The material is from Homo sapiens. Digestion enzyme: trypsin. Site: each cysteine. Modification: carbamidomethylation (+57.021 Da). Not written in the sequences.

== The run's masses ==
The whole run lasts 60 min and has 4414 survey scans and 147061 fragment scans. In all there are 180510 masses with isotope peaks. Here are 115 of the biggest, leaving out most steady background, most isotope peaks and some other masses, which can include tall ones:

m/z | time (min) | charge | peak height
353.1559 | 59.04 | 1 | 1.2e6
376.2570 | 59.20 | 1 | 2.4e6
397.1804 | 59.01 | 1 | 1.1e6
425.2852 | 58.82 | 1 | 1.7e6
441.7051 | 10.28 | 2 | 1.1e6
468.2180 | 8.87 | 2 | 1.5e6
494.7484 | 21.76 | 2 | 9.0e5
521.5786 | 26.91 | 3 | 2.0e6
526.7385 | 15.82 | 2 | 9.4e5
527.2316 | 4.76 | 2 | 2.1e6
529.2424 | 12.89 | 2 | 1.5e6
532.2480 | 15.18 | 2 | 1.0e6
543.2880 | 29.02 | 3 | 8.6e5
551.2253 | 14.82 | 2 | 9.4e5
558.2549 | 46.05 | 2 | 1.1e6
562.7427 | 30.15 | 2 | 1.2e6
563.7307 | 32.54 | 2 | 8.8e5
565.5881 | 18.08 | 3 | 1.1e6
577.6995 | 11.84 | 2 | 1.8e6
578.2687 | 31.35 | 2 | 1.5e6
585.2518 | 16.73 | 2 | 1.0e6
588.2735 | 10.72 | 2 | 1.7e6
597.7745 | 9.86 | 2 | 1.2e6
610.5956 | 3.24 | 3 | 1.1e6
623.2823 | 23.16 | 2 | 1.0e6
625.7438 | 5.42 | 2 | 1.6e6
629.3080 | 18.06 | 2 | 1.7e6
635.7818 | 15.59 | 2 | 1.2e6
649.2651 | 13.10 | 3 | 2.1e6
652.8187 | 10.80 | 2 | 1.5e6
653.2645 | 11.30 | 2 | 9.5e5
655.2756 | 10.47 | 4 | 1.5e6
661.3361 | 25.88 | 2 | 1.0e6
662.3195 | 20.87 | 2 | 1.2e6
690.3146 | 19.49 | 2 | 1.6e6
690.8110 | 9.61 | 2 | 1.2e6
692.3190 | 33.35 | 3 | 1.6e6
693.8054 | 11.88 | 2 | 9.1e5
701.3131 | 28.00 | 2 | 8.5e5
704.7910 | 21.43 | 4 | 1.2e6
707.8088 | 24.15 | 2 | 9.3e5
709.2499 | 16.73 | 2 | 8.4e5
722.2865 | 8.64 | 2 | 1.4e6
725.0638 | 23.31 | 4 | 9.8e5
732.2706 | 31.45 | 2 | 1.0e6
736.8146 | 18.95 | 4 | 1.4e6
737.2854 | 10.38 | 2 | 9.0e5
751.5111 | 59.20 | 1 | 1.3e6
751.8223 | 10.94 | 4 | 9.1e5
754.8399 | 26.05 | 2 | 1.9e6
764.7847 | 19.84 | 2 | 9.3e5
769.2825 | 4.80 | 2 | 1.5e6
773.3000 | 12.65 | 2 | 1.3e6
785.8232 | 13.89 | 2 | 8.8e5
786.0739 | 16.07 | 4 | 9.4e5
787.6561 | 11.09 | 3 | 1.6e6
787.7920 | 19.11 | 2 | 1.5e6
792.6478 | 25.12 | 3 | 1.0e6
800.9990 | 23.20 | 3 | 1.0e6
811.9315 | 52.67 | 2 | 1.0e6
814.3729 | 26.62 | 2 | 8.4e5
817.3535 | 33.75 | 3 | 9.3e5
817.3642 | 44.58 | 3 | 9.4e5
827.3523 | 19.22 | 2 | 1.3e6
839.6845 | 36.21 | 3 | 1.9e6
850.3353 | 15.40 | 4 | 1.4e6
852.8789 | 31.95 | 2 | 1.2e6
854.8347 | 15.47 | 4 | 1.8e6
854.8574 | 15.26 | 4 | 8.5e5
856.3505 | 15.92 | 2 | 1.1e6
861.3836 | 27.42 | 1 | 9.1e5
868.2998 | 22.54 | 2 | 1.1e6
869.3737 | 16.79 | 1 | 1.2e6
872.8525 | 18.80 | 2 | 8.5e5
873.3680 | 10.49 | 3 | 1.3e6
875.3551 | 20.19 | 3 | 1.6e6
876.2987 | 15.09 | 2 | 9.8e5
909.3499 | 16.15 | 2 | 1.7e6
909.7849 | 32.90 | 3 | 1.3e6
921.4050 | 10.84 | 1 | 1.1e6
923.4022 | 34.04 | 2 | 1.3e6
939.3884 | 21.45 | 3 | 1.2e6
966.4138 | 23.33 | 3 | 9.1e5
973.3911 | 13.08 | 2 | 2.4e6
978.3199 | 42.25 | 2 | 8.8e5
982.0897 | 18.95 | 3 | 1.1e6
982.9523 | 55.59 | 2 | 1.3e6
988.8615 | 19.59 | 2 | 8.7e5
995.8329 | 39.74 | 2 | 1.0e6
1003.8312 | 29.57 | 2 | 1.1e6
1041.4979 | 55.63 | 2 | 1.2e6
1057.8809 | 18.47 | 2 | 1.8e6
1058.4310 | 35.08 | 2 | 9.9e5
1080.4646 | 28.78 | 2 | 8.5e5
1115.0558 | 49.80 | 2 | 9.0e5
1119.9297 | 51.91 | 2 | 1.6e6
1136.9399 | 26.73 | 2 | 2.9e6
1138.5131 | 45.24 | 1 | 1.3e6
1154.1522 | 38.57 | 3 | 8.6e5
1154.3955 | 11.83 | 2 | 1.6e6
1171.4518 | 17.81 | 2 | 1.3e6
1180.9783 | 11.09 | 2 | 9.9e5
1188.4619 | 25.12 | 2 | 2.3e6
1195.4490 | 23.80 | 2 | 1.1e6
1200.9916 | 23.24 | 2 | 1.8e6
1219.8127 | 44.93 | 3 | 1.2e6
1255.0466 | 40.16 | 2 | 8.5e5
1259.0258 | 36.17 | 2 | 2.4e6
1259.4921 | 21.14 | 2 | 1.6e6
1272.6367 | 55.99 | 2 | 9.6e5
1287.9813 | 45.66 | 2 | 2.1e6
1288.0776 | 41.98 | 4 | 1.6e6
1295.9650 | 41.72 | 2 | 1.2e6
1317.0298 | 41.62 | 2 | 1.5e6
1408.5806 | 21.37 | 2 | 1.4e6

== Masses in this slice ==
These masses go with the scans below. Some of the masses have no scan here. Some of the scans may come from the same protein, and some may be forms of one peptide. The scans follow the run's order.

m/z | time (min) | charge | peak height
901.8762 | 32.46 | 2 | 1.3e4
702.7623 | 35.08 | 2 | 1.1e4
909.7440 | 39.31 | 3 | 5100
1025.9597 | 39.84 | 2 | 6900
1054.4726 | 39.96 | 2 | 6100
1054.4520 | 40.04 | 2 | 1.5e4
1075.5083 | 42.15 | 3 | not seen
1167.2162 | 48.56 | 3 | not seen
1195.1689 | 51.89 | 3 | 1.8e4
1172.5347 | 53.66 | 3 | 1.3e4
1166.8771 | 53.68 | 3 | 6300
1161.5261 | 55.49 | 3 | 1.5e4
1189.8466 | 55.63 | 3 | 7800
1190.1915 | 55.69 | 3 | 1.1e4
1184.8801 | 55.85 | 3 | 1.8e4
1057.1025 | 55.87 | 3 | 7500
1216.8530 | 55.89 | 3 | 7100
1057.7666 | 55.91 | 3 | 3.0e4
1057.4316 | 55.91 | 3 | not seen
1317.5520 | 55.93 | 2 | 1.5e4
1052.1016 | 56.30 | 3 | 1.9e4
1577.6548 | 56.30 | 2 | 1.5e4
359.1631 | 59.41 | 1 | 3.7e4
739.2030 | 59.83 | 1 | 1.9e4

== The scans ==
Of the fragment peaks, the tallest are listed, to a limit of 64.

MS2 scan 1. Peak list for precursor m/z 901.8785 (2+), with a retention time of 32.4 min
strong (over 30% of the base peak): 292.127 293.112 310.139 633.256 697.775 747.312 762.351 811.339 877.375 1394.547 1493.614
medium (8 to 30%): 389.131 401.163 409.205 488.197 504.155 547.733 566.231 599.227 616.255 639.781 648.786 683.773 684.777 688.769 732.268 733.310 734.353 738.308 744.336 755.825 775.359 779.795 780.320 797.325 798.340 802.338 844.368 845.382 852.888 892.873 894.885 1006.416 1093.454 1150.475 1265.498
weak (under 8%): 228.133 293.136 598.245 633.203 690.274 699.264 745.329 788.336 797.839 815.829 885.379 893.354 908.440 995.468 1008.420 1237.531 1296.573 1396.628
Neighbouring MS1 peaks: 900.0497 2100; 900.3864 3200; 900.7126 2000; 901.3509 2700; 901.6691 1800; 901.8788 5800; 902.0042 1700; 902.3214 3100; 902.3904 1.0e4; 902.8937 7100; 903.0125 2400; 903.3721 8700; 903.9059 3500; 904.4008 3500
Peak annotations:
m/z 228.133: internal-VQ
m/z 292.127: y2-H2O
m/z 293.112: y2-NH3
m/z 310.139: y2
m/z 389.131: internal-DESG
m/z 401.163: internal-GDEV
m/z 409.205: y3
m/z 566.231: b4
m/z 633.256: b11²⁺
m/z 648.786: b12-H3PO4²⁺
m/z 688.769: b12-H2O²⁺
m/z 697.775: b12²⁺
m/z 734.353: a6
m/z 738.308: b13-H2O²⁺
m/z 744.336: b6-H2O
m/z 745.329: b6-NH3
m/z 747.312: b13²⁺
m/z 762.351: b6
m/z 797.325: y7
m/z 802.338: b14-H2O²⁺
m/z 811.339: b14²⁺
m/z 852.888: precursor-H3PO4²⁺
m/z 877.375: b7
m/z 892.873: precursor-H2O²⁺
m/z 893.354: precursor-NH3²⁺
m/z 908.440: b8-H3PO4
m/z 995.468: b9-H3PO4
m/z 1006.416: b8
m/z 1093.454: b9
m/z 1150.475: b10
m/z 1237.531: y11
m/z 1265.498: b11
m/z 1296.573: b12-H3PO4
m/z 1394.547: b12
m/z 1493.614: b13
Possible identities:
  LERS[+79.9663]PVDESGDEVQY (confident)

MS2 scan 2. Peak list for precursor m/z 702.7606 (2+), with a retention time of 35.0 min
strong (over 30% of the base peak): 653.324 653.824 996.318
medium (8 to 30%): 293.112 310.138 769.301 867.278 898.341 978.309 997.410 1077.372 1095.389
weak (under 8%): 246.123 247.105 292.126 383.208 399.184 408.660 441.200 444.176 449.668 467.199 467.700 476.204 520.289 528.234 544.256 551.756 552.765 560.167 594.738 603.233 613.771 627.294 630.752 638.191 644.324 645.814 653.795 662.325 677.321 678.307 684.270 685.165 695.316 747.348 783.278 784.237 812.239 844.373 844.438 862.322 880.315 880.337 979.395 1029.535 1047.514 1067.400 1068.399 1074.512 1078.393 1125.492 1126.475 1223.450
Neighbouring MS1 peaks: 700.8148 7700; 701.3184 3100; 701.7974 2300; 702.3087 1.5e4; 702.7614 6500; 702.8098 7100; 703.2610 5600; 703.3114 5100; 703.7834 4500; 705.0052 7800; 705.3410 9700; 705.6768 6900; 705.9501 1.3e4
Against scan 1, the neutral mass is about 398.24 Da lighter. Shared peaks include scan 1's y2. Moved by the same mass: that scan's b11 to 867.278 (b8 here), b12 to 996.318 (b9 here), b13 to 1095.389 (b10 here).
Peak annotations:
m/z 293.112: y2-NH3
m/z 310.138: y2
m/z 399.184: b4
m/z 441.200: internal-PVDE
m/z 528.234: b5
m/z 769.301: b8-H3PO4
m/z 867.278: b8
m/z 898.341: b9-H3PO4
m/z 978.309: b9-H2O
m/z 996.318: b9
m/z 997.410: b10-H3PO4
m/z 1067.400: a10
m/z 1077.372: b10-H2O
m/z 1095.389: b10
m/z 1223.450: b11
Possible identities:
  SPVDES[+79.9663]GDEVQY (confident)

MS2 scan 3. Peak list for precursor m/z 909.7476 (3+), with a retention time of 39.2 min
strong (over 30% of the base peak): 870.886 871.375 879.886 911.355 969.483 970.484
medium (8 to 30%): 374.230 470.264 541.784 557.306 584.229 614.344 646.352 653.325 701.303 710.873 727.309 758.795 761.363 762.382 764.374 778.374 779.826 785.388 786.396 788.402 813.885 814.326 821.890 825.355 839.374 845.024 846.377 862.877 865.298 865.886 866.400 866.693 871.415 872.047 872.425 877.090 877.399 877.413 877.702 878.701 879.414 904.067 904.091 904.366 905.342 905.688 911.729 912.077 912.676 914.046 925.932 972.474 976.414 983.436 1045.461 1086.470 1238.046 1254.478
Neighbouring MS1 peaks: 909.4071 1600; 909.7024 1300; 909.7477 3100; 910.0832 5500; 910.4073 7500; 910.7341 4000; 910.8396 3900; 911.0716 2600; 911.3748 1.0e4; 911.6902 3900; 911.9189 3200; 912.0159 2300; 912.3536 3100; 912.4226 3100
Peak annotations:
m/z 470.264: y4
m/z 541.784: y10²⁺
m/z 557.306: y5
m/z 727.309: b16-H2O²⁺
m/z 764.374: y15²⁺
m/z 778.374: b9
m/z 779.826: b17²⁺
m/z 785.388: y7
m/z 814.326: b18-H2O²⁺
m/z 839.374: y16-NH3²⁺
m/z 870.886: b19-H2O²⁺
m/z 872.425: y8
m/z 877.090: precursor-H3PO4³⁺
m/z 879.414: b20-H3PO4²⁺
m/z 879.886: b19²⁺
m/z 904.067: precursor-NH3³⁺
m/z 969.483: y9
m/z 970.484: y9 M+1
m/z 1045.461: y21-H2O²⁺
Possible identities:
  LGPASGHGTPASS[+79.9663]PSSSSLPSPMSPTPR (tentative)
  LGPASGHGTPAS[+79.9663]SPSSSSLPSPMSPTPR (doubtful)
The doubt is over which residue is modified.

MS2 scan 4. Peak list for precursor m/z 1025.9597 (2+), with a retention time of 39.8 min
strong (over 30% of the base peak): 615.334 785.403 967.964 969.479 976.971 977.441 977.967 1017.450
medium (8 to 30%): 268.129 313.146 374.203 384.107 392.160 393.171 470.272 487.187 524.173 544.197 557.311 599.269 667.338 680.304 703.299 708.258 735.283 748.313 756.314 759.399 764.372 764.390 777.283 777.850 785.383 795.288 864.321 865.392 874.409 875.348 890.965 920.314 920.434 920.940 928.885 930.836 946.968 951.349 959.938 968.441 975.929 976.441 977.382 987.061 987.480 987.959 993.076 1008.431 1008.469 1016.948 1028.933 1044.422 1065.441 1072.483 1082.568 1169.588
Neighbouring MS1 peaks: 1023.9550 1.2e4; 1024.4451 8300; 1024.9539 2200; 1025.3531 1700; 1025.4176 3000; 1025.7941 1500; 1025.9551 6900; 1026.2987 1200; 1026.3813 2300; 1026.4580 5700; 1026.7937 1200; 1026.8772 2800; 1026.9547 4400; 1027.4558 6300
Peak annotations:
m/z 470.272: y4
m/z 524.173: b5
m/z 557.311: y5
m/z 708.258: b7
m/z 764.372: y15²⁺
m/z 777.283: b8-H2O
m/z 785.403: y7
m/z 795.288: b8
m/z 864.321: b9-H2O
m/z 951.349: b10-H2O
m/z 969.479: y9
m/z 976.971: precursor-H3PO4²⁺
m/z 1016.948: precursor-H2O²⁺
m/z 1017.450: precursor-NH3²⁺
m/z 1082.568: y10
m/z 1169.588: y11
Possible identities:
  T[+79.9663]PASSPSSSSLPSPMSPTPR (tentative)
  TPASS[+79.9663]PSSSSLPSPMSPTPR (doubtful)
  TPAS[+79.9663]SPSSSSLPSPMSPTPR (doubtful)
The doubt is over which residue is modified.

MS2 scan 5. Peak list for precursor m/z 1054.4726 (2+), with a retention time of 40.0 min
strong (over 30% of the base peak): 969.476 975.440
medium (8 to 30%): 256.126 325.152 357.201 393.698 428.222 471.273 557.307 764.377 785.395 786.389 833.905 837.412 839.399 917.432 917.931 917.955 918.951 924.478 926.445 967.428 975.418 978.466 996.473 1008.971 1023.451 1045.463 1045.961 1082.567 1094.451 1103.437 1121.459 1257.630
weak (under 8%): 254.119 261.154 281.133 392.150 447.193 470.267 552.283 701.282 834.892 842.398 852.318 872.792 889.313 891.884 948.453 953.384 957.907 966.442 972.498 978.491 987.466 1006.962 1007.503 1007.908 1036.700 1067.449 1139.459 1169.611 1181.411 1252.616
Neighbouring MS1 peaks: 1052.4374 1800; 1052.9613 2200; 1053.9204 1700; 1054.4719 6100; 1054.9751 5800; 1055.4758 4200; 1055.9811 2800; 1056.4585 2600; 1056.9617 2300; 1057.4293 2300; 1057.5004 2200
Peak annotations:
m/z 256.126: b3
m/z 470.267: y4
m/z 557.307: y5
m/z 764.377: y15²⁺
m/z 785.395: y7
m/z 842.398: y17-H3PO4²⁺
m/z 852.318: b9
m/z 926.445: y19-H3PO4²⁺
m/z 966.442: y19-H2O²⁺
m/z 969.476: y9
m/z 975.440: y19²⁺
m/z 1045.463: precursor-H2O²⁺
m/z 1045.961: precursor-NH3²⁺
m/z 1082.567: y10
m/z 1121.459: b12-H2O
m/z 1139.459: b12
m/z 1169.611: y11
Possible identities:
  GTPASS[+79.9663]PSSSSLPSPMSPTPR (leaning)
  GTPAS[+79.9663]SPSSSSLPSPMSPTPR (doubtful)
The doubt is over which residue is modified.

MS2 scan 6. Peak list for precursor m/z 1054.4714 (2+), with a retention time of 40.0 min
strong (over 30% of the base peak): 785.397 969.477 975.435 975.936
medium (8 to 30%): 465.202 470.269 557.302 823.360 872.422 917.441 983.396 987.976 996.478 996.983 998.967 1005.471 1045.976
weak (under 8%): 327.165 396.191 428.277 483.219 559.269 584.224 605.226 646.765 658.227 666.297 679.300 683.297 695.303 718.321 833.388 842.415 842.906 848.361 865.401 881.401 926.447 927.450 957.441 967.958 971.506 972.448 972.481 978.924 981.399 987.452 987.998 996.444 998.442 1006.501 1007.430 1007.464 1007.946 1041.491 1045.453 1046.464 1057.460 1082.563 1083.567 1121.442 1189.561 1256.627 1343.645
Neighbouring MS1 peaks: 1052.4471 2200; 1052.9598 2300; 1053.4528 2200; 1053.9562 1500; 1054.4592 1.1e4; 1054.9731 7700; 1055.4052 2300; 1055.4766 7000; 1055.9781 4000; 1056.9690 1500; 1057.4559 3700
Peak annotations:
m/z 327.165: b4
m/z 470.269: y4
m/z 483.219: b6-H3PO4
m/z 557.302: y5
m/z 559.269: internal-PSSSSL
m/z 785.397: y7
m/z 872.422: y8
m/z 926.447: y19-H3PO4²⁺
m/z 969.477: y9
m/z 975.435: y19²⁺
m/z 975.936: y19²⁺ M+1
m/z 1005.471: precursor-H3PO4²⁺
m/z 1045.453: precursor-H2O²⁺
m/z 1082.563: y10
m/z 1121.442: b12-H2O
m/z 1256.627: y12
m/z 1343.645: y13
Possible identities:
  GTPASS[+79.9663]PSSSSLPSPMSPTPR (tentative)
  GTPAS[+79.9663]SPSSSSLPSPMSPTPR (doubtful)
  GTPASSPS[+79.9663]SSSLPSPMSPTPR (doubtful)
  GTPASSPSS[+79.9663]SSLPSPMSPTPR (doubtful)
The doubt is over which residue is modified.

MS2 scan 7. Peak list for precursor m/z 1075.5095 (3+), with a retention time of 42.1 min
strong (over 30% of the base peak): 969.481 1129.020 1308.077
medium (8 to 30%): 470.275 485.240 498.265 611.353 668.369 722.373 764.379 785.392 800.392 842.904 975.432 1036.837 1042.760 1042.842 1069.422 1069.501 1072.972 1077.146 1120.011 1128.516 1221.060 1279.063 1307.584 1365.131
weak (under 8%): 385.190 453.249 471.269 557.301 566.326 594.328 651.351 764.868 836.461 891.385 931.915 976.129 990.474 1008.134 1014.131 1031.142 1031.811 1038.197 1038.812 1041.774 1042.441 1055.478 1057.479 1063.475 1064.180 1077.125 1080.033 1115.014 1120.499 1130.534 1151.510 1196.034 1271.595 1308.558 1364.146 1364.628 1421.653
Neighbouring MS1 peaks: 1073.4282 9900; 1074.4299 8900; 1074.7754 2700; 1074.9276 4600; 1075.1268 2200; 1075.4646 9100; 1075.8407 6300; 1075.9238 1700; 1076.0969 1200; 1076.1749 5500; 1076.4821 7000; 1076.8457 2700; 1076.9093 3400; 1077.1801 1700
Peak annotations:
m/z 453.249: y4-NH3
m/z 470.275: y4
m/z 485.240: y9²⁺
m/z 498.265: b5
m/z 557.301: y5
m/z 594.328: b6-NH3
m/z 611.353: b6
m/z 651.351: b7-NH3
m/z 668.369: b7
m/z 722.373: b16²⁺
m/z 764.379: y15²⁺
m/z 785.392: y7
m/z 800.392: b18-H3PO4²⁺
m/z 836.461: b9
m/z 891.385: y17²⁺
m/z 969.481: y9
m/z 975.432: y19²⁺
m/z 1014.131: y31³⁺
m/z 1042.842: precursor-H3PO4³⁺
m/z 1063.475: b23-NH3²⁺
m/z 1069.501: precursor-H2O³⁺
m/z 1120.011: b24-NH3²⁺
m/z 1128.516: b24²⁺
m/z 1129.020: b24²⁺ M+1
m/z 1151.510: y23²⁺
m/z 1279.063: y26²⁺
m/z 1307.584: y27²⁺
m/z 1308.077: y27²⁺ M+1
m/z 1364.146: y28²⁺
Possible identities:
  IAAQNLGPASGHGTPASS[+79.9663]PSSSSLPSPMSPTPR (tentative)
  IAAQNLGPASGHGTPAS[+79.9663]SPSSSSLPSPMSPTPR (doubtful)
The doubt is over which residue is modified.

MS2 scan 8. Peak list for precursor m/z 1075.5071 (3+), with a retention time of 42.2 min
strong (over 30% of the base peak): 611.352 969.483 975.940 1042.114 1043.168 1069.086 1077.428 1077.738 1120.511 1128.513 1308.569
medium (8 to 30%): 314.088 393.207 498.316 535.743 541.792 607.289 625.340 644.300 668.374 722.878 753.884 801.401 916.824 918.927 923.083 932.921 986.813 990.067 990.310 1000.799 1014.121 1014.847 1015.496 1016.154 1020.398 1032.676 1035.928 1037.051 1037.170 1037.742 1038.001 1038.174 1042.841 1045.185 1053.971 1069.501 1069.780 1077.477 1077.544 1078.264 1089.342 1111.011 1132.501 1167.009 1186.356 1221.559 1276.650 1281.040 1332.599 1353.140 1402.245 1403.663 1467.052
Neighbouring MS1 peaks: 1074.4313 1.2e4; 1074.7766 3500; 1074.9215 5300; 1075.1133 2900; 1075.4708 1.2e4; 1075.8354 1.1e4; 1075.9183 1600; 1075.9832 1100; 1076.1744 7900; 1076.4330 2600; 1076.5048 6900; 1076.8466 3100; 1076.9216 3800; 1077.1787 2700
Peak annotations: -
Possible identities: not identified

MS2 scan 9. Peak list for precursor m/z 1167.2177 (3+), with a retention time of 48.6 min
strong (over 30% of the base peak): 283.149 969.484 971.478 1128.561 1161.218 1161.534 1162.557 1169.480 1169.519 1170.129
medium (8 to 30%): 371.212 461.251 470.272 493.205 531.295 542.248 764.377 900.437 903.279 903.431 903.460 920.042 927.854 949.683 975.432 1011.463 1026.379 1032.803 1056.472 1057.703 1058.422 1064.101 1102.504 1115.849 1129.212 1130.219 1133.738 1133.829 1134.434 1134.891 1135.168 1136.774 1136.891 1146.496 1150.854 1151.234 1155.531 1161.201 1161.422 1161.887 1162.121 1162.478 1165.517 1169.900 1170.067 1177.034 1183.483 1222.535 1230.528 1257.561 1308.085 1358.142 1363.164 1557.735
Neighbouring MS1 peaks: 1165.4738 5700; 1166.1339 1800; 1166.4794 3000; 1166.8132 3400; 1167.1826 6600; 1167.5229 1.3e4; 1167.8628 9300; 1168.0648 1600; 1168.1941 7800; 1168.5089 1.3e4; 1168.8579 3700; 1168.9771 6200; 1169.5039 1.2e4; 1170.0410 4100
Peak annotations:
m/z 371.212: b3-H2O
m/z 470.272: y4
m/z 531.295: b5
m/z 764.377: y15²⁺
m/z 903.460: b19²⁺
m/z 969.484: y9
m/z 975.432: y19²⁺
m/z 1102.504: y23-H3PO4²⁺
m/z 1161.218: precursor-H2O³⁺
m/z 1161.534: precursor-NH3³⁺
m/z 1230.528: y25²⁺
m/z 1257.561: b26-NH3²⁺
m/z 1358.142: b28²⁺
Possible identities:
  QFIAAQNLGPASGHGTPASS[+79.9663]PSSSSLPSPMSPTPR (doubtful)
  QFIAAQNLGPASGHGTPASSPSSSS[+79.9663]LPSPMSPTPR (doubtful)
  QFIAAQNLGPASGHGTPAS[+79.9663]SPSSSSLPSPMSPTPR (doubtful)
The doubt is over which residue is modified.

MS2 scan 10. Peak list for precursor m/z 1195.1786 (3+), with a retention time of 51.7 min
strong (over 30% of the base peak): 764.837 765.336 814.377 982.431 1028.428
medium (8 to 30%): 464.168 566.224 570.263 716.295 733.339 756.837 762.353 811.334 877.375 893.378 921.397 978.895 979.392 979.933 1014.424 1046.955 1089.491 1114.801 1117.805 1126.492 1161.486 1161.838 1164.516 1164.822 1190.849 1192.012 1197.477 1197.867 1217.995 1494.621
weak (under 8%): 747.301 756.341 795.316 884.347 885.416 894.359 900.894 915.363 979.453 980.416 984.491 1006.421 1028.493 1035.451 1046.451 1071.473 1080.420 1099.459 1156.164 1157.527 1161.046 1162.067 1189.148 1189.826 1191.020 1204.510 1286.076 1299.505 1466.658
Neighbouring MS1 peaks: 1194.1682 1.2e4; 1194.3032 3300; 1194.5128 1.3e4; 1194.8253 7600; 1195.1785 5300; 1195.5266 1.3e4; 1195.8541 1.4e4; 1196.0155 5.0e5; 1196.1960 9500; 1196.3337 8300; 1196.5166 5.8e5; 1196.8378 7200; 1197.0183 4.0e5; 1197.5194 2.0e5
Compared with scan 1, the neutral mass is about 1780.77 Da heavier. Recurring here: that scan's b4, b6, b7, b8, b13²⁺ and b14²⁺.
Peak annotations:
m/z 566.224: b4
m/z 570.263: y4
m/z 747.301: b13²⁺
m/z 756.341: y13-NH3²⁺
m/z 756.837: y13-NH3²⁺ M+1
m/z 762.353: b6
m/z 764.837: y13²⁺
m/z 811.334: b14²⁺
m/z 814.377: y6
m/z 877.375: b7
m/z 884.347: b15-NH3²⁺
m/z 885.416: y7
m/z 921.397: b16²⁺
m/z 978.895: b17²⁺
m/z 979.392: b17²⁺ M+1
m/z 979.453: b18-H3PO4²⁺
m/z 1006.421: b8
m/z 1014.424: y8-H2O
m/z 1028.428: b18²⁺
m/z 1071.473: y9-H2O
m/z 1089.491: y9
m/z 1126.492: b20²⁺
m/z 1191.020: b21²⁺
Possible identities:
  LERS[+79.9663]PVDESGDEVQYGDVPVENGM[+15.9949]APFFEM[+15.9949]K (confident)

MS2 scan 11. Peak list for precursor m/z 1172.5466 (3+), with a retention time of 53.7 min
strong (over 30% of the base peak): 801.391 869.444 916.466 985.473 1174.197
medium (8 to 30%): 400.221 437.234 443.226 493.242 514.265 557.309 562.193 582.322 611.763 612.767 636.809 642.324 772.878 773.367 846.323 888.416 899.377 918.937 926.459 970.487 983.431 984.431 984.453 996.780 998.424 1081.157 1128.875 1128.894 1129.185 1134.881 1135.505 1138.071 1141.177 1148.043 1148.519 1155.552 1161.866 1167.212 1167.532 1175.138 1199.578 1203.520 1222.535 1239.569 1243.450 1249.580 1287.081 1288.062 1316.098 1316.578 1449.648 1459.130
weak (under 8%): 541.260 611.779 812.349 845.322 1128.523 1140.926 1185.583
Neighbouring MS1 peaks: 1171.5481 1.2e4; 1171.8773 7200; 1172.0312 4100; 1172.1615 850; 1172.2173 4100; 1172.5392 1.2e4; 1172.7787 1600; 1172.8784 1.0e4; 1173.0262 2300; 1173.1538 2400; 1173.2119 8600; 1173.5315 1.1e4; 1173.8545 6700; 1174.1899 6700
Peak annotations:
m/z 443.226: b4-NH3
m/z 493.242: y9²⁺
m/z 514.265: b5-NH3
m/z 557.309: y5
m/z 642.324: b6-NH3
m/z 801.391: y7
m/z 812.349: y15²⁺
m/z 869.444: b8-NH3
m/z 888.416: y8
m/z 899.377: y17²⁺
m/z 926.459: b9-NH3
m/z 983.431: y19²⁺
m/z 985.473: y9
m/z 1185.583: y11
m/z 1287.081: y26²⁺
Possible identities:
  QFIAAQNLGPASGHGTPASSPSSS[+79.9663]SLPSPM[+15.9949]SPTPR (doubtful)
  QFIAAQNLGPASGHGTPASSPSS[+79.9663]SSLPSPM[+15.9949]SPTPR (doubtful)
  QFIAAQNLGPASGHGTPASSPS[+79.9663]SSSLPSPM[+15.9949]SPTPR (doubtful)
  QFIAAQNLGPASGHGTPASS[+79.9663]PSSSSLPSPM[+15.9949]SPTPR (doubtful)
The doubt is over which residue is modified.

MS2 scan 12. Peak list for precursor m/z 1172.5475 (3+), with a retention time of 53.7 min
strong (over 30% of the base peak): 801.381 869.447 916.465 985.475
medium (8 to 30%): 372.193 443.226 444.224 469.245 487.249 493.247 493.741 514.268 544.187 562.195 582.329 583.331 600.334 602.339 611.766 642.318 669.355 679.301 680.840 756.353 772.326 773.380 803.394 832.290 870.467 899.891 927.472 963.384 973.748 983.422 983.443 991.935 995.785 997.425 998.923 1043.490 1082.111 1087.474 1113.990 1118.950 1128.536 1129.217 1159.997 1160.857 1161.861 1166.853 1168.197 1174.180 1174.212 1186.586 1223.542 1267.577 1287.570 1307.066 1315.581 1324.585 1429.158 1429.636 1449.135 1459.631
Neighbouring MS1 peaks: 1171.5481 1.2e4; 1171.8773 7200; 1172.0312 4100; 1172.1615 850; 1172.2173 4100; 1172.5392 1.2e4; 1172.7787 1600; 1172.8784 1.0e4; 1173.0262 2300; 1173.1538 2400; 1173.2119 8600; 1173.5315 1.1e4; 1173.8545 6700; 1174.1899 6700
Peak annotations:
m/z 372.193: b3-NH3
m/z 443.226: b4-NH3
m/z 493.247: y9²⁺
m/z 514.268: b5-NH3
m/z 642.318: b6-NH3
m/z 756.353: b7-NH3
m/z 773.380: b7
m/z 801.381: y7
m/z 869.447: b8-NH3
m/z 983.443: y19²⁺
m/z 985.475: y9
m/z 1166.853: precursor-NH3³⁺
m/z 1307.066: y27-NH3²⁺
m/z 1315.581: y27²⁺
m/z 1429.158: y29²⁺
Possible identities:
  QFIAAQNLGPASGHGTPASSPSSS[+79.9663]SLPSPM[+15.9949]SPTPR (doubtful)
  QFIAAQNLGPASGHGTPASSPSSSS[+79.9663]LPSPM[+15.9949]SPTPR (doubtful)
  QFIAAQNLGPASGHGTPASS[+79.9663]PSSSSLPSPM[+15.9949]SPTPR (doubtful)
  QFIAAQNLGPASGHGTPASSPSS[+79.9663]SSLPSPM[+15.9949]SPTPR (doubtful)
The doubt is over which residue is modified.

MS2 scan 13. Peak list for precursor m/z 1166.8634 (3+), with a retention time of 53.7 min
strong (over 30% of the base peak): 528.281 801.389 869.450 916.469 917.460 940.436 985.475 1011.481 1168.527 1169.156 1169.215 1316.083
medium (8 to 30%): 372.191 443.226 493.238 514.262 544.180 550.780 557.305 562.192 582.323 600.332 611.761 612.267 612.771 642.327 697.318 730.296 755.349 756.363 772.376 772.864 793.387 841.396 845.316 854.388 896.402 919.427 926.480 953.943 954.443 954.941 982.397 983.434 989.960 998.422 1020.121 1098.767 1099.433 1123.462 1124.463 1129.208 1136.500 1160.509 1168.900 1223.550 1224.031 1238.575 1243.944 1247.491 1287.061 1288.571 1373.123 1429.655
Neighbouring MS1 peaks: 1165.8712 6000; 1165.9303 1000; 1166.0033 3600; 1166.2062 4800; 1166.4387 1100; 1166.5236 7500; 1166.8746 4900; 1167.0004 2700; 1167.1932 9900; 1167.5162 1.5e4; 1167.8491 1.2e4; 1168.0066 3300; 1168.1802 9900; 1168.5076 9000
Peak annotations:
m/z 372.191: b3
m/z 443.226: b4
m/z 493.238: y9²⁺
m/z 514.262: b5
m/z 557.305: y5
m/z 642.327: b6
m/z 756.363: b7
m/z 772.376: y15²⁺
m/z 801.389: y7
m/z 869.450: b8
m/z 926.480: b9
m/z 983.434: y19²⁺
m/z 985.475: y9
m/z 1287.061: y26²⁺
m/z 1429.655: y14-NH3
Possible identities:
  [-17.0265]-QFIAAQNLGPASGHGTPASS[+79.9663]PSSSSLPSPM[+15.9949]SPTPR (tentative)
  [-17.0265]-QFIAAQNLGPASGHGTPAS[+79.9663]SPSSSSLPSPM[+15.9949]SPTPR (doubtful)
  [-17.0265]-QFIAAQNLGPASGHGT[+79.9663]PASSPSSSSLPSPM[+15.9949]SPTPR (doubtful)
  [-17.0265]-QFIAAQNLGPAS[+79.9663]GHGTPASSPSSSSLPSPM[+15.9949]SPTPR (doubtful)
The doubt is over which residue is modified.

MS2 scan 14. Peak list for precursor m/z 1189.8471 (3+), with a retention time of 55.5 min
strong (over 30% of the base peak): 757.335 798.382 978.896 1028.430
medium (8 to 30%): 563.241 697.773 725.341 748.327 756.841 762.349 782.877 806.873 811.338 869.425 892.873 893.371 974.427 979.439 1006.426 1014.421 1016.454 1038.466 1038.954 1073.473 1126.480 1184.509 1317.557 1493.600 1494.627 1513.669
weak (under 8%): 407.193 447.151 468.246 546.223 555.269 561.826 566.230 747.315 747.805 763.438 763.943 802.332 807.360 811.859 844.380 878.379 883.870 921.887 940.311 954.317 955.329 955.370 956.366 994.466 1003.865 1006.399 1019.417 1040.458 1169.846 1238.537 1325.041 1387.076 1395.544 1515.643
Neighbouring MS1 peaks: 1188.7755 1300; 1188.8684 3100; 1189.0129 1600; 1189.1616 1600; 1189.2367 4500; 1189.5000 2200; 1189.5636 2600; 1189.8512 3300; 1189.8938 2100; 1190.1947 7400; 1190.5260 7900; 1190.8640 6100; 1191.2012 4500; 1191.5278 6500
Relative to scan 10, the neutral mass is about 15.99 Da lighter. Shared peaks include scan 10's b4, b6, b8, b13²⁺, b14²⁺, b17²⁺, b18²⁺ and b20²⁺. Moved by the same mass, divided by the ion's charge: scan 10's y6 to 798.382, y7 to 869.425, y9 to 1073.473, y13²⁺ to 756.841.
Peak annotations:
m/z 407.193: y3
m/z 566.230: b4
m/z 697.773: b12²⁺
m/z 747.315: b13²⁺
m/z 748.327: y13-NH3²⁺
m/z 756.841: y13²⁺
m/z 762.349: b6
m/z 798.382: y6
m/z 802.332: b14-H2O²⁺
m/z 811.338: b14²⁺
m/z 869.425: y7
m/z 883.870: b15-H2O²⁺
m/z 892.873: b15²⁺
m/z 893.371: b15²⁺ M+1
m/z 978.896: b17²⁺
m/z 979.439: b18-H3PO4²⁺
m/z 1006.426: b8
m/z 1016.454: y8
m/z 1019.417: b18-H2O²⁺
m/z 1028.430: b18²⁺
m/z 1073.473: y9
m/z 1126.480: b20²⁺
m/z 1493.600: b13
Possible identities:
  LERS[+79.9663]PVDESGDEVQYGDVPVENGM[+15.9949]APFFEMK (fairly confident)

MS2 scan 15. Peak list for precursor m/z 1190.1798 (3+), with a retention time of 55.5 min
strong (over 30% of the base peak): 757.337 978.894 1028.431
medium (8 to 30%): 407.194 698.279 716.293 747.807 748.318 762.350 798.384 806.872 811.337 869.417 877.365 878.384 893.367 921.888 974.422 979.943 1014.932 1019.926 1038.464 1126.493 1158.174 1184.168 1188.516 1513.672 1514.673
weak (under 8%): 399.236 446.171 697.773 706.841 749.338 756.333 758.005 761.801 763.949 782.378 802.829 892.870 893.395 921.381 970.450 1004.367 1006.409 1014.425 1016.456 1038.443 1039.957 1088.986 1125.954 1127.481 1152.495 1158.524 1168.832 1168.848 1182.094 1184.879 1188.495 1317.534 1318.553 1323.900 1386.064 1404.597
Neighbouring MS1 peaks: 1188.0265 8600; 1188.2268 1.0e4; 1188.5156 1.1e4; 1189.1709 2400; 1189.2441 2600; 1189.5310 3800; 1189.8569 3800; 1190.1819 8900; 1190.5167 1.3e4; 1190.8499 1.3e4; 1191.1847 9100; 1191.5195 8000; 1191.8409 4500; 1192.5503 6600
Relative to scan 14, the neutral mass is about 1.00 Da heavier. The peaks in common include scan 14's b15²⁺, b17²⁺, b18²⁺, b20²⁺, y3, y6, y7 and y8. Shifted by that mass, divided by the ion's charge: scan 14's y13²⁺ to 757.337.
Peak annotations:
m/z 399.236: b3
m/z 407.194: y3
m/z 697.773: b12²⁺
m/z 757.337: y13²⁺
m/z 762.350: b6
m/z 798.384: y6
m/z 802.829: b14-NH3²⁺
m/z 806.872: y14²⁺
m/z 811.337: b14²⁺
m/z 869.417: y7
m/z 877.365: b7
m/z 892.870: b15²⁺
m/z 921.381: b16²⁺
m/z 974.422: y17²⁺
m/z 978.894: b17²⁺
m/z 1006.409: b8
m/z 1016.456: y8
m/z 1019.926: b18-NH3²⁺
m/z 1028.431: b18²⁺
m/z 1038.464: y18²⁺
m/z 1126.493: b20²⁺
m/z 1152.495: y20²⁺
m/z 1168.848: precursor-CH4SO³⁺
m/z 1184.168: precursor-H2O³⁺
m/z 1188.516: y10
m/z 1317.534: y11
m/z 1386.064: b25²⁺
m/z 1513.672: y13
m/z 1514.673: y13 M+1
Possible identities:
  LERS[+79.9663]PVDESGDEVQYGDVPVEN[+0.9840]GM[+15.9949]APFFEMK (fairly confident)

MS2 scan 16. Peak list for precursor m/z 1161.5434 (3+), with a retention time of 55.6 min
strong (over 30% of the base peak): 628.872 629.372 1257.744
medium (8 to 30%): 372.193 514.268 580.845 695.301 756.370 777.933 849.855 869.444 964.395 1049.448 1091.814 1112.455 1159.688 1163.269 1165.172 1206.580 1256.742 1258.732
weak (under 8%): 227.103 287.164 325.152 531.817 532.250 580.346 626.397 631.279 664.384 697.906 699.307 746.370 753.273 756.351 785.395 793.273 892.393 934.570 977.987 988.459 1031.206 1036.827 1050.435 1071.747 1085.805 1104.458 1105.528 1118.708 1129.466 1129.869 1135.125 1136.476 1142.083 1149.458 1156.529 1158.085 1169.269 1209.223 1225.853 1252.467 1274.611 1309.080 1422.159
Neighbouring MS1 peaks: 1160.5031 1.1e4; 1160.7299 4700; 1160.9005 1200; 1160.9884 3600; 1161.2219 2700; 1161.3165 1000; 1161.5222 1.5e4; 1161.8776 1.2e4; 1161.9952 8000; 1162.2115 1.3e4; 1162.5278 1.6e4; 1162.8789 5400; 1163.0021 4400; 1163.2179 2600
Peak annotations:
m/z 372.193: b3
m/z 514.268: b5
m/z 756.370: b7
m/z 785.395: y7
m/z 869.444: b8
m/z 977.987: b21-H2O²⁺
m/z 1049.448: y9
Possible identities:
  [-17.0265]-QFIAAQNLGPASGHGTPASSPSSSSLPS[+79.9663]PMSPTPR (tentative)

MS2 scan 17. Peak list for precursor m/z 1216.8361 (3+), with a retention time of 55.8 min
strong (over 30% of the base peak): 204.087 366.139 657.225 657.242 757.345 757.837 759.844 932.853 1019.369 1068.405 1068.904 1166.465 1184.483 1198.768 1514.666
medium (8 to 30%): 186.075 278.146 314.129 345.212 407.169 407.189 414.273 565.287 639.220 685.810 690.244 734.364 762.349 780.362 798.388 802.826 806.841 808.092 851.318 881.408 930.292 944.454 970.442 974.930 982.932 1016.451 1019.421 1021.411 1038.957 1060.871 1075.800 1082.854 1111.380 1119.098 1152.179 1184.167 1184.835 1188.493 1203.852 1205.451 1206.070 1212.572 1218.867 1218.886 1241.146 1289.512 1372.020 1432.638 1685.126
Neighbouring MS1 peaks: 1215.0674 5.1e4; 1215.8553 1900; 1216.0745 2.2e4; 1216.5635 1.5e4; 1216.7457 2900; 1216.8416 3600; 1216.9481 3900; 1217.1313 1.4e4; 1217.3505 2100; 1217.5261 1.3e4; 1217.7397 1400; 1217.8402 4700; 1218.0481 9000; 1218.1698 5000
Against scan 15, the neutral mass is about 79.97 Da heavier. Shared peaks include scan 15's b6, y3, y6, y8, y10 and y13²⁺. Moved by the same mass, divided by the ion's charge: scan 15's b14²⁺ to 851.318, b15²⁺ to 932.853, b18²⁺ to 1068.405, b20²⁺ to 1166.465.
Peak annotations:
m/z 278.146: y2
m/z 407.189: y3
m/z 757.345: y13²⁺
m/z 762.349: b6
m/z 780.362: y6-H2O
m/z 798.388: y6
m/z 851.318: b14²⁺
m/z 932.853: b15²⁺
m/z 1016.451: y8
m/z 1019.421: b18-H3PO4²⁺
m/z 1068.405: b18²⁺
m/z 1068.904: b18²⁺ M+1
m/z 1166.465: b20²⁺
m/z 1184.167: precursor-H3PO4³⁺
m/z 1188.493: y10
Possible identities:
  LERS[+79.9663]PVDES[+79.9663]GDEVQYGDVPVEN[+0.9840]GM[+15.9949]APFFEMK (tentative)

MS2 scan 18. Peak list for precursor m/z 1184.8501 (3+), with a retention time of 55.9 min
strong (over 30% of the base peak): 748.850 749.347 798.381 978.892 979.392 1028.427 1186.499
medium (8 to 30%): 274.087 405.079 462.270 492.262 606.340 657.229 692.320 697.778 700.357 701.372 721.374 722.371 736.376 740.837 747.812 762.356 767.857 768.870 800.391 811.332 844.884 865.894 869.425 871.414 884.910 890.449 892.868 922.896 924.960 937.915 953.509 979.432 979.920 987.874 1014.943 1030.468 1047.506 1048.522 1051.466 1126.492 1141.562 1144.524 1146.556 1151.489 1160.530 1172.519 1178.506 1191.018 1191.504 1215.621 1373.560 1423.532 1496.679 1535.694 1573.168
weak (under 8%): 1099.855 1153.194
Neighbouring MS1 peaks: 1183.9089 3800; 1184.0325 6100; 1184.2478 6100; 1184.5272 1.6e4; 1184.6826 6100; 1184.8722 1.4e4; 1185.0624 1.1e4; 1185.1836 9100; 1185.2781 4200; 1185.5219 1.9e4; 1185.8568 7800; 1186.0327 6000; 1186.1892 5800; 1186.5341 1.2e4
Peak annotations:
m/z 697.778: b12²⁺
m/z 748.850: y13²⁺
m/z 749.347: y13²⁺ M+1
m/z 762.356: b6
m/z 798.381: y6
m/z 811.332: b14²⁺
m/z 869.425: y7
m/z 892.868: b15²⁺
m/z 978.892: b17²⁺
m/z 979.392: b17²⁺ M+1
m/z 979.432: b18-H3PO4²⁺
m/z 1028.427: b18²⁺
m/z 1126.492: b20²⁺
m/z 1178.506: precursor-H2O³⁺
m/z 1191.018: b21²⁺
m/z 1496.679: y13
m/z 1573.168: b28²⁺
Possible identities:
  LERS[+79.9663]PVDESGDEVQYGDVPVENGMAPFFEMK isolated at M+1 (leaning)
  LERSPVDES[+79.9663]GDEVQYGDVPVENGMAPFFEMK isolated at M+1 (doubtful)
The doubt is over which residue is modified.

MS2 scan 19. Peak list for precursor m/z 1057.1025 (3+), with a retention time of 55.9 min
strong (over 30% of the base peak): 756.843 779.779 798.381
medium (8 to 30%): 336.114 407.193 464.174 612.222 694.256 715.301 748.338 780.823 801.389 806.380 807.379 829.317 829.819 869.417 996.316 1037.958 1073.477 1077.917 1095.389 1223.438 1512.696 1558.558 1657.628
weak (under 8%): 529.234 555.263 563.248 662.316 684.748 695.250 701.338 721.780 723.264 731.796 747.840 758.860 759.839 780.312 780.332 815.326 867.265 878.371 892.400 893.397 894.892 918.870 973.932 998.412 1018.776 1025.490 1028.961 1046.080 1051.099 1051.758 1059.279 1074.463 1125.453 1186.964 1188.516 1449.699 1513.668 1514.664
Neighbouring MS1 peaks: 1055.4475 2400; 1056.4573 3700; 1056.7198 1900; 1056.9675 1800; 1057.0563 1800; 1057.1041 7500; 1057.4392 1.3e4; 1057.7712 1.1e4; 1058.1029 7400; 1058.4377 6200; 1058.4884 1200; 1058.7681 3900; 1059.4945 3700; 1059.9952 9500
Against scan 14, this peptide measures about 398.23 Da lighter. The peaks in common include scan 14's y3, y6, y7, y9 and y13²⁺. Moved by the same mass: scan 14's b13 to 1095.389 (b10 here).
Peak annotations:
m/z 407.193: y3
m/z 464.174: internal-QYGD
m/z 701.338: y5
m/z 747.840: y13-H2O²⁺
m/z 748.338: y13-NH3²⁺
m/z 756.843: y13²⁺
m/z 798.381: y6
m/z 806.380: y14²⁺
m/z 867.265: b8
m/z 869.417: y7
m/z 892.400: y16²⁺
m/z 973.932: y17²⁺
m/z 996.316: b9
m/z 1028.961: y18-H2O²⁺
m/z 1037.958: y18²⁺
m/z 1051.099: precursor-H2O³⁺
m/z 1073.477: y9
m/z 1095.389: b10
m/z 1125.453: b11-H3PO4
m/z 1223.438: b11
m/z 1512.696: y13
m/z 1558.558: b14
m/z 1657.628: b15
Possible identities:
  S[+79.9663]PVDESGDEVQYGDVPVENGM[+15.9949]APFFEMK (leaning)
  SPVDES[+79.9663]GDEVQYGDVPVENGM[+15.9949]APFFEMK (doubtful)
The doubt is over which residue is modified.

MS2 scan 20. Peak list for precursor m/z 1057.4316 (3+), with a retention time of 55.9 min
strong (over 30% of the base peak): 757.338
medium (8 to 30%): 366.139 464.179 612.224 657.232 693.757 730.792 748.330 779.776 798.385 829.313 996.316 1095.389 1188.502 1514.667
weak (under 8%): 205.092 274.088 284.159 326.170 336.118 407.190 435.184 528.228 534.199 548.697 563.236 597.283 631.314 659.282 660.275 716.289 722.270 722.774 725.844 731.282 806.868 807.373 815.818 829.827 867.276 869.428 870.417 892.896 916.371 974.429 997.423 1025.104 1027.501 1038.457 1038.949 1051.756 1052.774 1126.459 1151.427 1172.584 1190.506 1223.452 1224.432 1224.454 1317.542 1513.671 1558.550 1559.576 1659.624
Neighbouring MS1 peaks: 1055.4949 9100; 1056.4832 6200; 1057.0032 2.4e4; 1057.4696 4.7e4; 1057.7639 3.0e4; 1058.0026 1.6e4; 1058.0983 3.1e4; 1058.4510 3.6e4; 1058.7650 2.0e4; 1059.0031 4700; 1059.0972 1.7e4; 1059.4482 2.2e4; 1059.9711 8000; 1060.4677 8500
Compared with scan 15, the neutral mass is about 398.24 Da lighter. Shared peaks include that scan's y7, y10, y11, y13, y13²⁺, y14²⁺, y17²⁺ and y18²⁺.
Peak annotations:
m/z 284.159: b3
m/z 326.170: internal-PVE
m/z 336.118: internal-YGD
m/z 407.190: y3
m/z 435.184: internal-YGDV
m/z 464.179: internal-QYGD
m/z 528.228: b5
m/z 659.282: y11²⁺
m/z 748.330: y13-H2O²⁺
m/z 757.338: y13²⁺
m/z 798.385: y6
m/z 806.868: y14²⁺
m/z 807.373: y14²⁺ M+1
m/z 867.276: b8
m/z 869.428: y7
m/z 892.896: y16²⁺
m/z 974.429: y17²⁺
m/z 996.316: b9
m/z 997.423: b10-H3PO4
m/z 1038.457: y18²⁺
m/z 1038.949: y18²⁺ M+1
m/z 1051.756: precursor-NH3³⁺
m/z 1095.389: b10
m/z 1188.502: y10
m/z 1223.452: b11
m/z 1317.542: y11
m/z 1513.671: y13
m/z 1514.667: y13 M+1
m/z 1558.550: b14
Possible identities:
  SPVDES[+79.9663]GDEVQYGDVPVEN[+0.9840]GM[+15.9949]APFFEMK (fairly confident)

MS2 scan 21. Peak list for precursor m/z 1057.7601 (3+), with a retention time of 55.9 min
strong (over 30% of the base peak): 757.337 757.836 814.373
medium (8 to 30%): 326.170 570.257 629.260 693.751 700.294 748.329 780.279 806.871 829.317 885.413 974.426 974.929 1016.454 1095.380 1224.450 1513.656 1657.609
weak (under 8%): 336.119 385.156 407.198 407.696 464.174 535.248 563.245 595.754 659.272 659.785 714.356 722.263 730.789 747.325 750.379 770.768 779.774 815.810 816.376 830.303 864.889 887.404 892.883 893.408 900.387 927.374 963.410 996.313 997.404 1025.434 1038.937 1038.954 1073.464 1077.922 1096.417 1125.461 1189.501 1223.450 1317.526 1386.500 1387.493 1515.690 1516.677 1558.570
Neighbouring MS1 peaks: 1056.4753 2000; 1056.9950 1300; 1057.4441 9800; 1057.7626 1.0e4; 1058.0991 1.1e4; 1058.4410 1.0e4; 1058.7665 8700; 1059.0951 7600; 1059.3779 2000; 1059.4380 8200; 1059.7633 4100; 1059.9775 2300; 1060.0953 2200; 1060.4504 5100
Peak annotations:
m/z 326.170: internal-PVE
m/z 336.119: internal-YGD
m/z 407.696: y6²⁺
m/z 464.174: internal-QYGD
m/z 570.257: y4
m/z 629.260: internal-PVEN[+0.9840]GM
m/z 659.272: y11²⁺
m/z 700.294: y5-NH3
m/z 748.329: y13-H2O²⁺
m/z 750.379: y6-CH4SO
m/z 757.337: y13²⁺
m/z 757.836: y13²⁺ M+1
m/z 806.871: y14²⁺
m/z 814.373: y6
m/z 885.413: y7
m/z 892.883: y16²⁺
m/z 974.426: y17²⁺
m/z 974.929: y17²⁺ M+1
m/z 996.313: b9
m/z 997.404: b10-H3PO4
m/z 1016.454: y8
m/z 1073.464: y9
m/z 1095.380: b10
m/z 1125.461: b11-H3PO4
m/z 1223.450: b11
m/z 1224.450: b11 M+1
m/z 1317.526: y11
m/z 1386.500: b12
m/z 1387.493: b12 M+1
m/z 1513.656: y13
m/z 1558.570: b14
m/z 1657.609: b15
Possible identities:
  S[+79.9663]PVDESGDEVQYGDVPVEN[+0.9840]GMAPFFEM[+15.9949]K isolated at M+1 (fairly confident)

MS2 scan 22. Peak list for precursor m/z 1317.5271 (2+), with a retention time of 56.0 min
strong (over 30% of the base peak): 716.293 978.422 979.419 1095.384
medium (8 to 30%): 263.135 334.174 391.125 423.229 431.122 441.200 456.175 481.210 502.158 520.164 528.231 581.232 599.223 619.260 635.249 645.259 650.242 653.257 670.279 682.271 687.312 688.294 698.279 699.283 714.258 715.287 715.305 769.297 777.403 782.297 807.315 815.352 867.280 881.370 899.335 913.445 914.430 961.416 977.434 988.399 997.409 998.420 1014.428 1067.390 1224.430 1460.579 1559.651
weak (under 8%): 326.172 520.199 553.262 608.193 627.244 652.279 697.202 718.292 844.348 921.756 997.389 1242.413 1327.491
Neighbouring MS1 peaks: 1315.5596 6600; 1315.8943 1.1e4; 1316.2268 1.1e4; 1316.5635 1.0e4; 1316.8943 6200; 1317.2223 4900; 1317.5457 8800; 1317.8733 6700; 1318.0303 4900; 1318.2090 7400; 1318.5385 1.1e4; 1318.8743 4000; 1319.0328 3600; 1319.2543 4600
Relative to scan 20, this peptide measures about 536.23 Da lighter. Recurring here: scan 20's b8 and b10. Shifted by that mass: scan 20's y10 to 652.279 (y6 here), y13 to 977.434 (y9 here).
Peak annotations:
m/z 263.135: y2
m/z 326.172: internal-PVE
m/z 334.174: y3
m/z 481.210: y4
m/z 528.231: internal-PVDES
m/z 608.193: b5
m/z 635.249: y6-NH3
m/z 652.279: y6
m/z 769.297: b8-H3PO4
m/z 867.280: b8
m/z 977.434: y9
m/z 997.409: b10-H3PO4
m/z 1067.390: a10
m/z 1095.384: b10
m/z 1460.579: b14-H3PO4
m/z 1559.651: b15-H3PO4
Possible identities:
  S[+79.9663]PVDESGDEVQYGDVPVENGM[+15.9949]APF (leaning)
  SPVDES[+79.9663]GDEVQYGDVPVENGM[+15.9949]APF (doubtful)
The doubt is over which residue is modified.

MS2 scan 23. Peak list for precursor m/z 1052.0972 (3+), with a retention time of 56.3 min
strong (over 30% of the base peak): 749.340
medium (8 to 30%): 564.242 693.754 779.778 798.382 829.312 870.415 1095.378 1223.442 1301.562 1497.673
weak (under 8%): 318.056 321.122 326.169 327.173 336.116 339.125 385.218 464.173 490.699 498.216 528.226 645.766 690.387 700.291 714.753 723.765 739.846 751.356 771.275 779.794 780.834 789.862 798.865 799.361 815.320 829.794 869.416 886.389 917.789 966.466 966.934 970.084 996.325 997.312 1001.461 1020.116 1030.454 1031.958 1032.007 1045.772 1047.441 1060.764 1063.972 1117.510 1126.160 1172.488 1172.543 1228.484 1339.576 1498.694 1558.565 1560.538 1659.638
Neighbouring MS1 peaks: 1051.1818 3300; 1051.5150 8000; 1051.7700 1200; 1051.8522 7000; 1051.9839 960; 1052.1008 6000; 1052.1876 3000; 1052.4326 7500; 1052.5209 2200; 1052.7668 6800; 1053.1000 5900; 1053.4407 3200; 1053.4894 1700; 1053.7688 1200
Relative to scan 20, this peptide measures about 16.00 Da lighter. The peaks in common include that scan's b5, b9, b10, b11, b14, y6 and y7. Shifted by that mass, divided by the ion's charge: scan 20's y10 to 1172.488, y11 to 1301.562, y13 to 1497.673, y13²⁺ to 749.340, y14²⁺ to 798.865.
Peak annotations:
m/z 326.169: internal-PVE
m/z 336.116: internal-YGD
m/z 464.173: internal-QYGD
m/z 498.216: internal-PVEN[+0.9840]G
m/z 528.226: b5
m/z 749.340: y13²⁺
m/z 789.862: y14-H2O²⁺
m/z 798.382: y6
m/z 798.865: y14²⁺
m/z 799.361: y14²⁺ M+1
m/z 869.416: y7
m/z 996.325: b9
m/z 1030.454: y18²⁺
m/z 1095.378: b10
m/z 1172.488: y10
m/z 1223.442: b11
m/z 1301.562: y11
m/z 1497.673: y13
m/z 1558.565: b14
Possible identities:
  SPVDES[+79.9663]GDEVQYGDVPVEN[+0.9840]GMAPFFEMK (fairly confident)

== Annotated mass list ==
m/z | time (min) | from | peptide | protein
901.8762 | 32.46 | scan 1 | LERS[+79.9663]PVDESGDEVQY | PALLD
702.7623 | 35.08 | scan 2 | SPVDES[+79.9663]GDEVQY | PALLD
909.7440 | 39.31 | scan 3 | LGPASGHGTPASS[+79.9663]PSSSSLPSPMSPTPR (uncertain) | PALLD, if the peptide is right
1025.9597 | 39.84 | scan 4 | T[+79.9663]PASSPSSSSLPSPMSPTPR (site uncertain) | PALLD
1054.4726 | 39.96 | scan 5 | GTPASS[+79.9663]PSSSSLPSPMSPTPR (site uncertain) | PALLD
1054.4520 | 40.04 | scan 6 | GTPASS[+79.9663]PSSSSLPSPMSPTPR (site uncertain) | PALLD
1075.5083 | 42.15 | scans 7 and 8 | IAAQNLGPASGHGTPASS[+79.9663]PSSSSLPSPMSPTPR (uncertain) | PALLD, if the peptide is right
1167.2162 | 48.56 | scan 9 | QFIAAQNLGPASGHGTPASS[+79.9663]PSSSSLPSPMSPTPR (only a guess) | PALLD, if the peptide is right
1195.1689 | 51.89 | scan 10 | LERS[+79.9663]PVDESGDEVQYGDVPVENGM[+15.9949]APFFEM[+15.9949]K | PALLD
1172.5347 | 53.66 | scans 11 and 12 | QFIAAQNLGPASGHGTPASSPSSS[+79.9663]SLPSPM[+15.9949]SPTPR (only a guess) | PALLD, if the peptide is right
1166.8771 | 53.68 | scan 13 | [-17.0265]-QFIAAQNLGPASGHGTPASS[+79.9663]PSSSSLPSPM[+15.9949]SPTPR (only a guess) | PALLD, if the peptide is right
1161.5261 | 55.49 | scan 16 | [-17.0265]-QFIAAQNLGPASGHGTPASSPSSSSLPS[+79.9663]PMSPTPR (only a guess) | PALLD, if the peptide is right
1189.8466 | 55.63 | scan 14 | LERS[+79.9663]PVDESGDEVQYGDVPVENGM[+15.9949]APFFEMK | PALLD
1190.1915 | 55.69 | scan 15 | LERS[+79.9663]PVDESGDEVQYGDVPVEN[+0.9840]GM[+15.9949]APFFEMK | PALLD
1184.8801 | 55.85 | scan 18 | LERS[+79.9663]PVDESGDEVQYGDVPVENGMAPFFEMK isolated at M+1 (site uncertain) | PALLD
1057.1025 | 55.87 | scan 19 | S[+79.9663]PVDESGDEVQYGDVPVENGM[+15.9949]APFFEMK (site uncertain) | PALLD
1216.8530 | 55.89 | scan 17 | LERS[+79.9663]PVDES[+79.9663]GDEVQYGDVPVEN[+0.9840]GM[+15.9949]APFFEMK (uncertain) | PALLD, if the peptide is right
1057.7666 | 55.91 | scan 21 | S[+79.9663]PVDESGDEVQYGDVPVEN[+0.9840]GMAPFFEM[+15.9949]K isolated at M+1 | PALLD
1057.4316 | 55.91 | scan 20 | SPVDES[+79.9663]GDEVQYGDVPVEN[+0.9840]GM[+15.9949]APFFEMK | PALLD
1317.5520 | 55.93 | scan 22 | S[+79.9663]PVDESGDEVQYGDVPVENGM[+15.9949]APF (site uncertain) | PALLD
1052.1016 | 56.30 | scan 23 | SPVDES[+79.9663]GDEVQYGDVPVEN[+0.9840]GMAPFFEMK | PALLD
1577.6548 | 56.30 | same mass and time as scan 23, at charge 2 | SPVDES[+79.9663]GDEVQYGDVPVEN[+0.9840]GMAPFFEMK | PALLD
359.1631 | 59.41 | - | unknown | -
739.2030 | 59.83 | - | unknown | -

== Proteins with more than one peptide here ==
- Scans 1, 2, 4, 5, 6, 10, 14, 15, 18, 19, 20, 21, 22 and 23: 7 peptides of Palladin (PALLD, Q8WX93). These scans cover residues 750-770 and 976-1006 of its 1383 residues. Scans 3, 7, 9, 11, 12, 13, 16 and 17 may belong here too.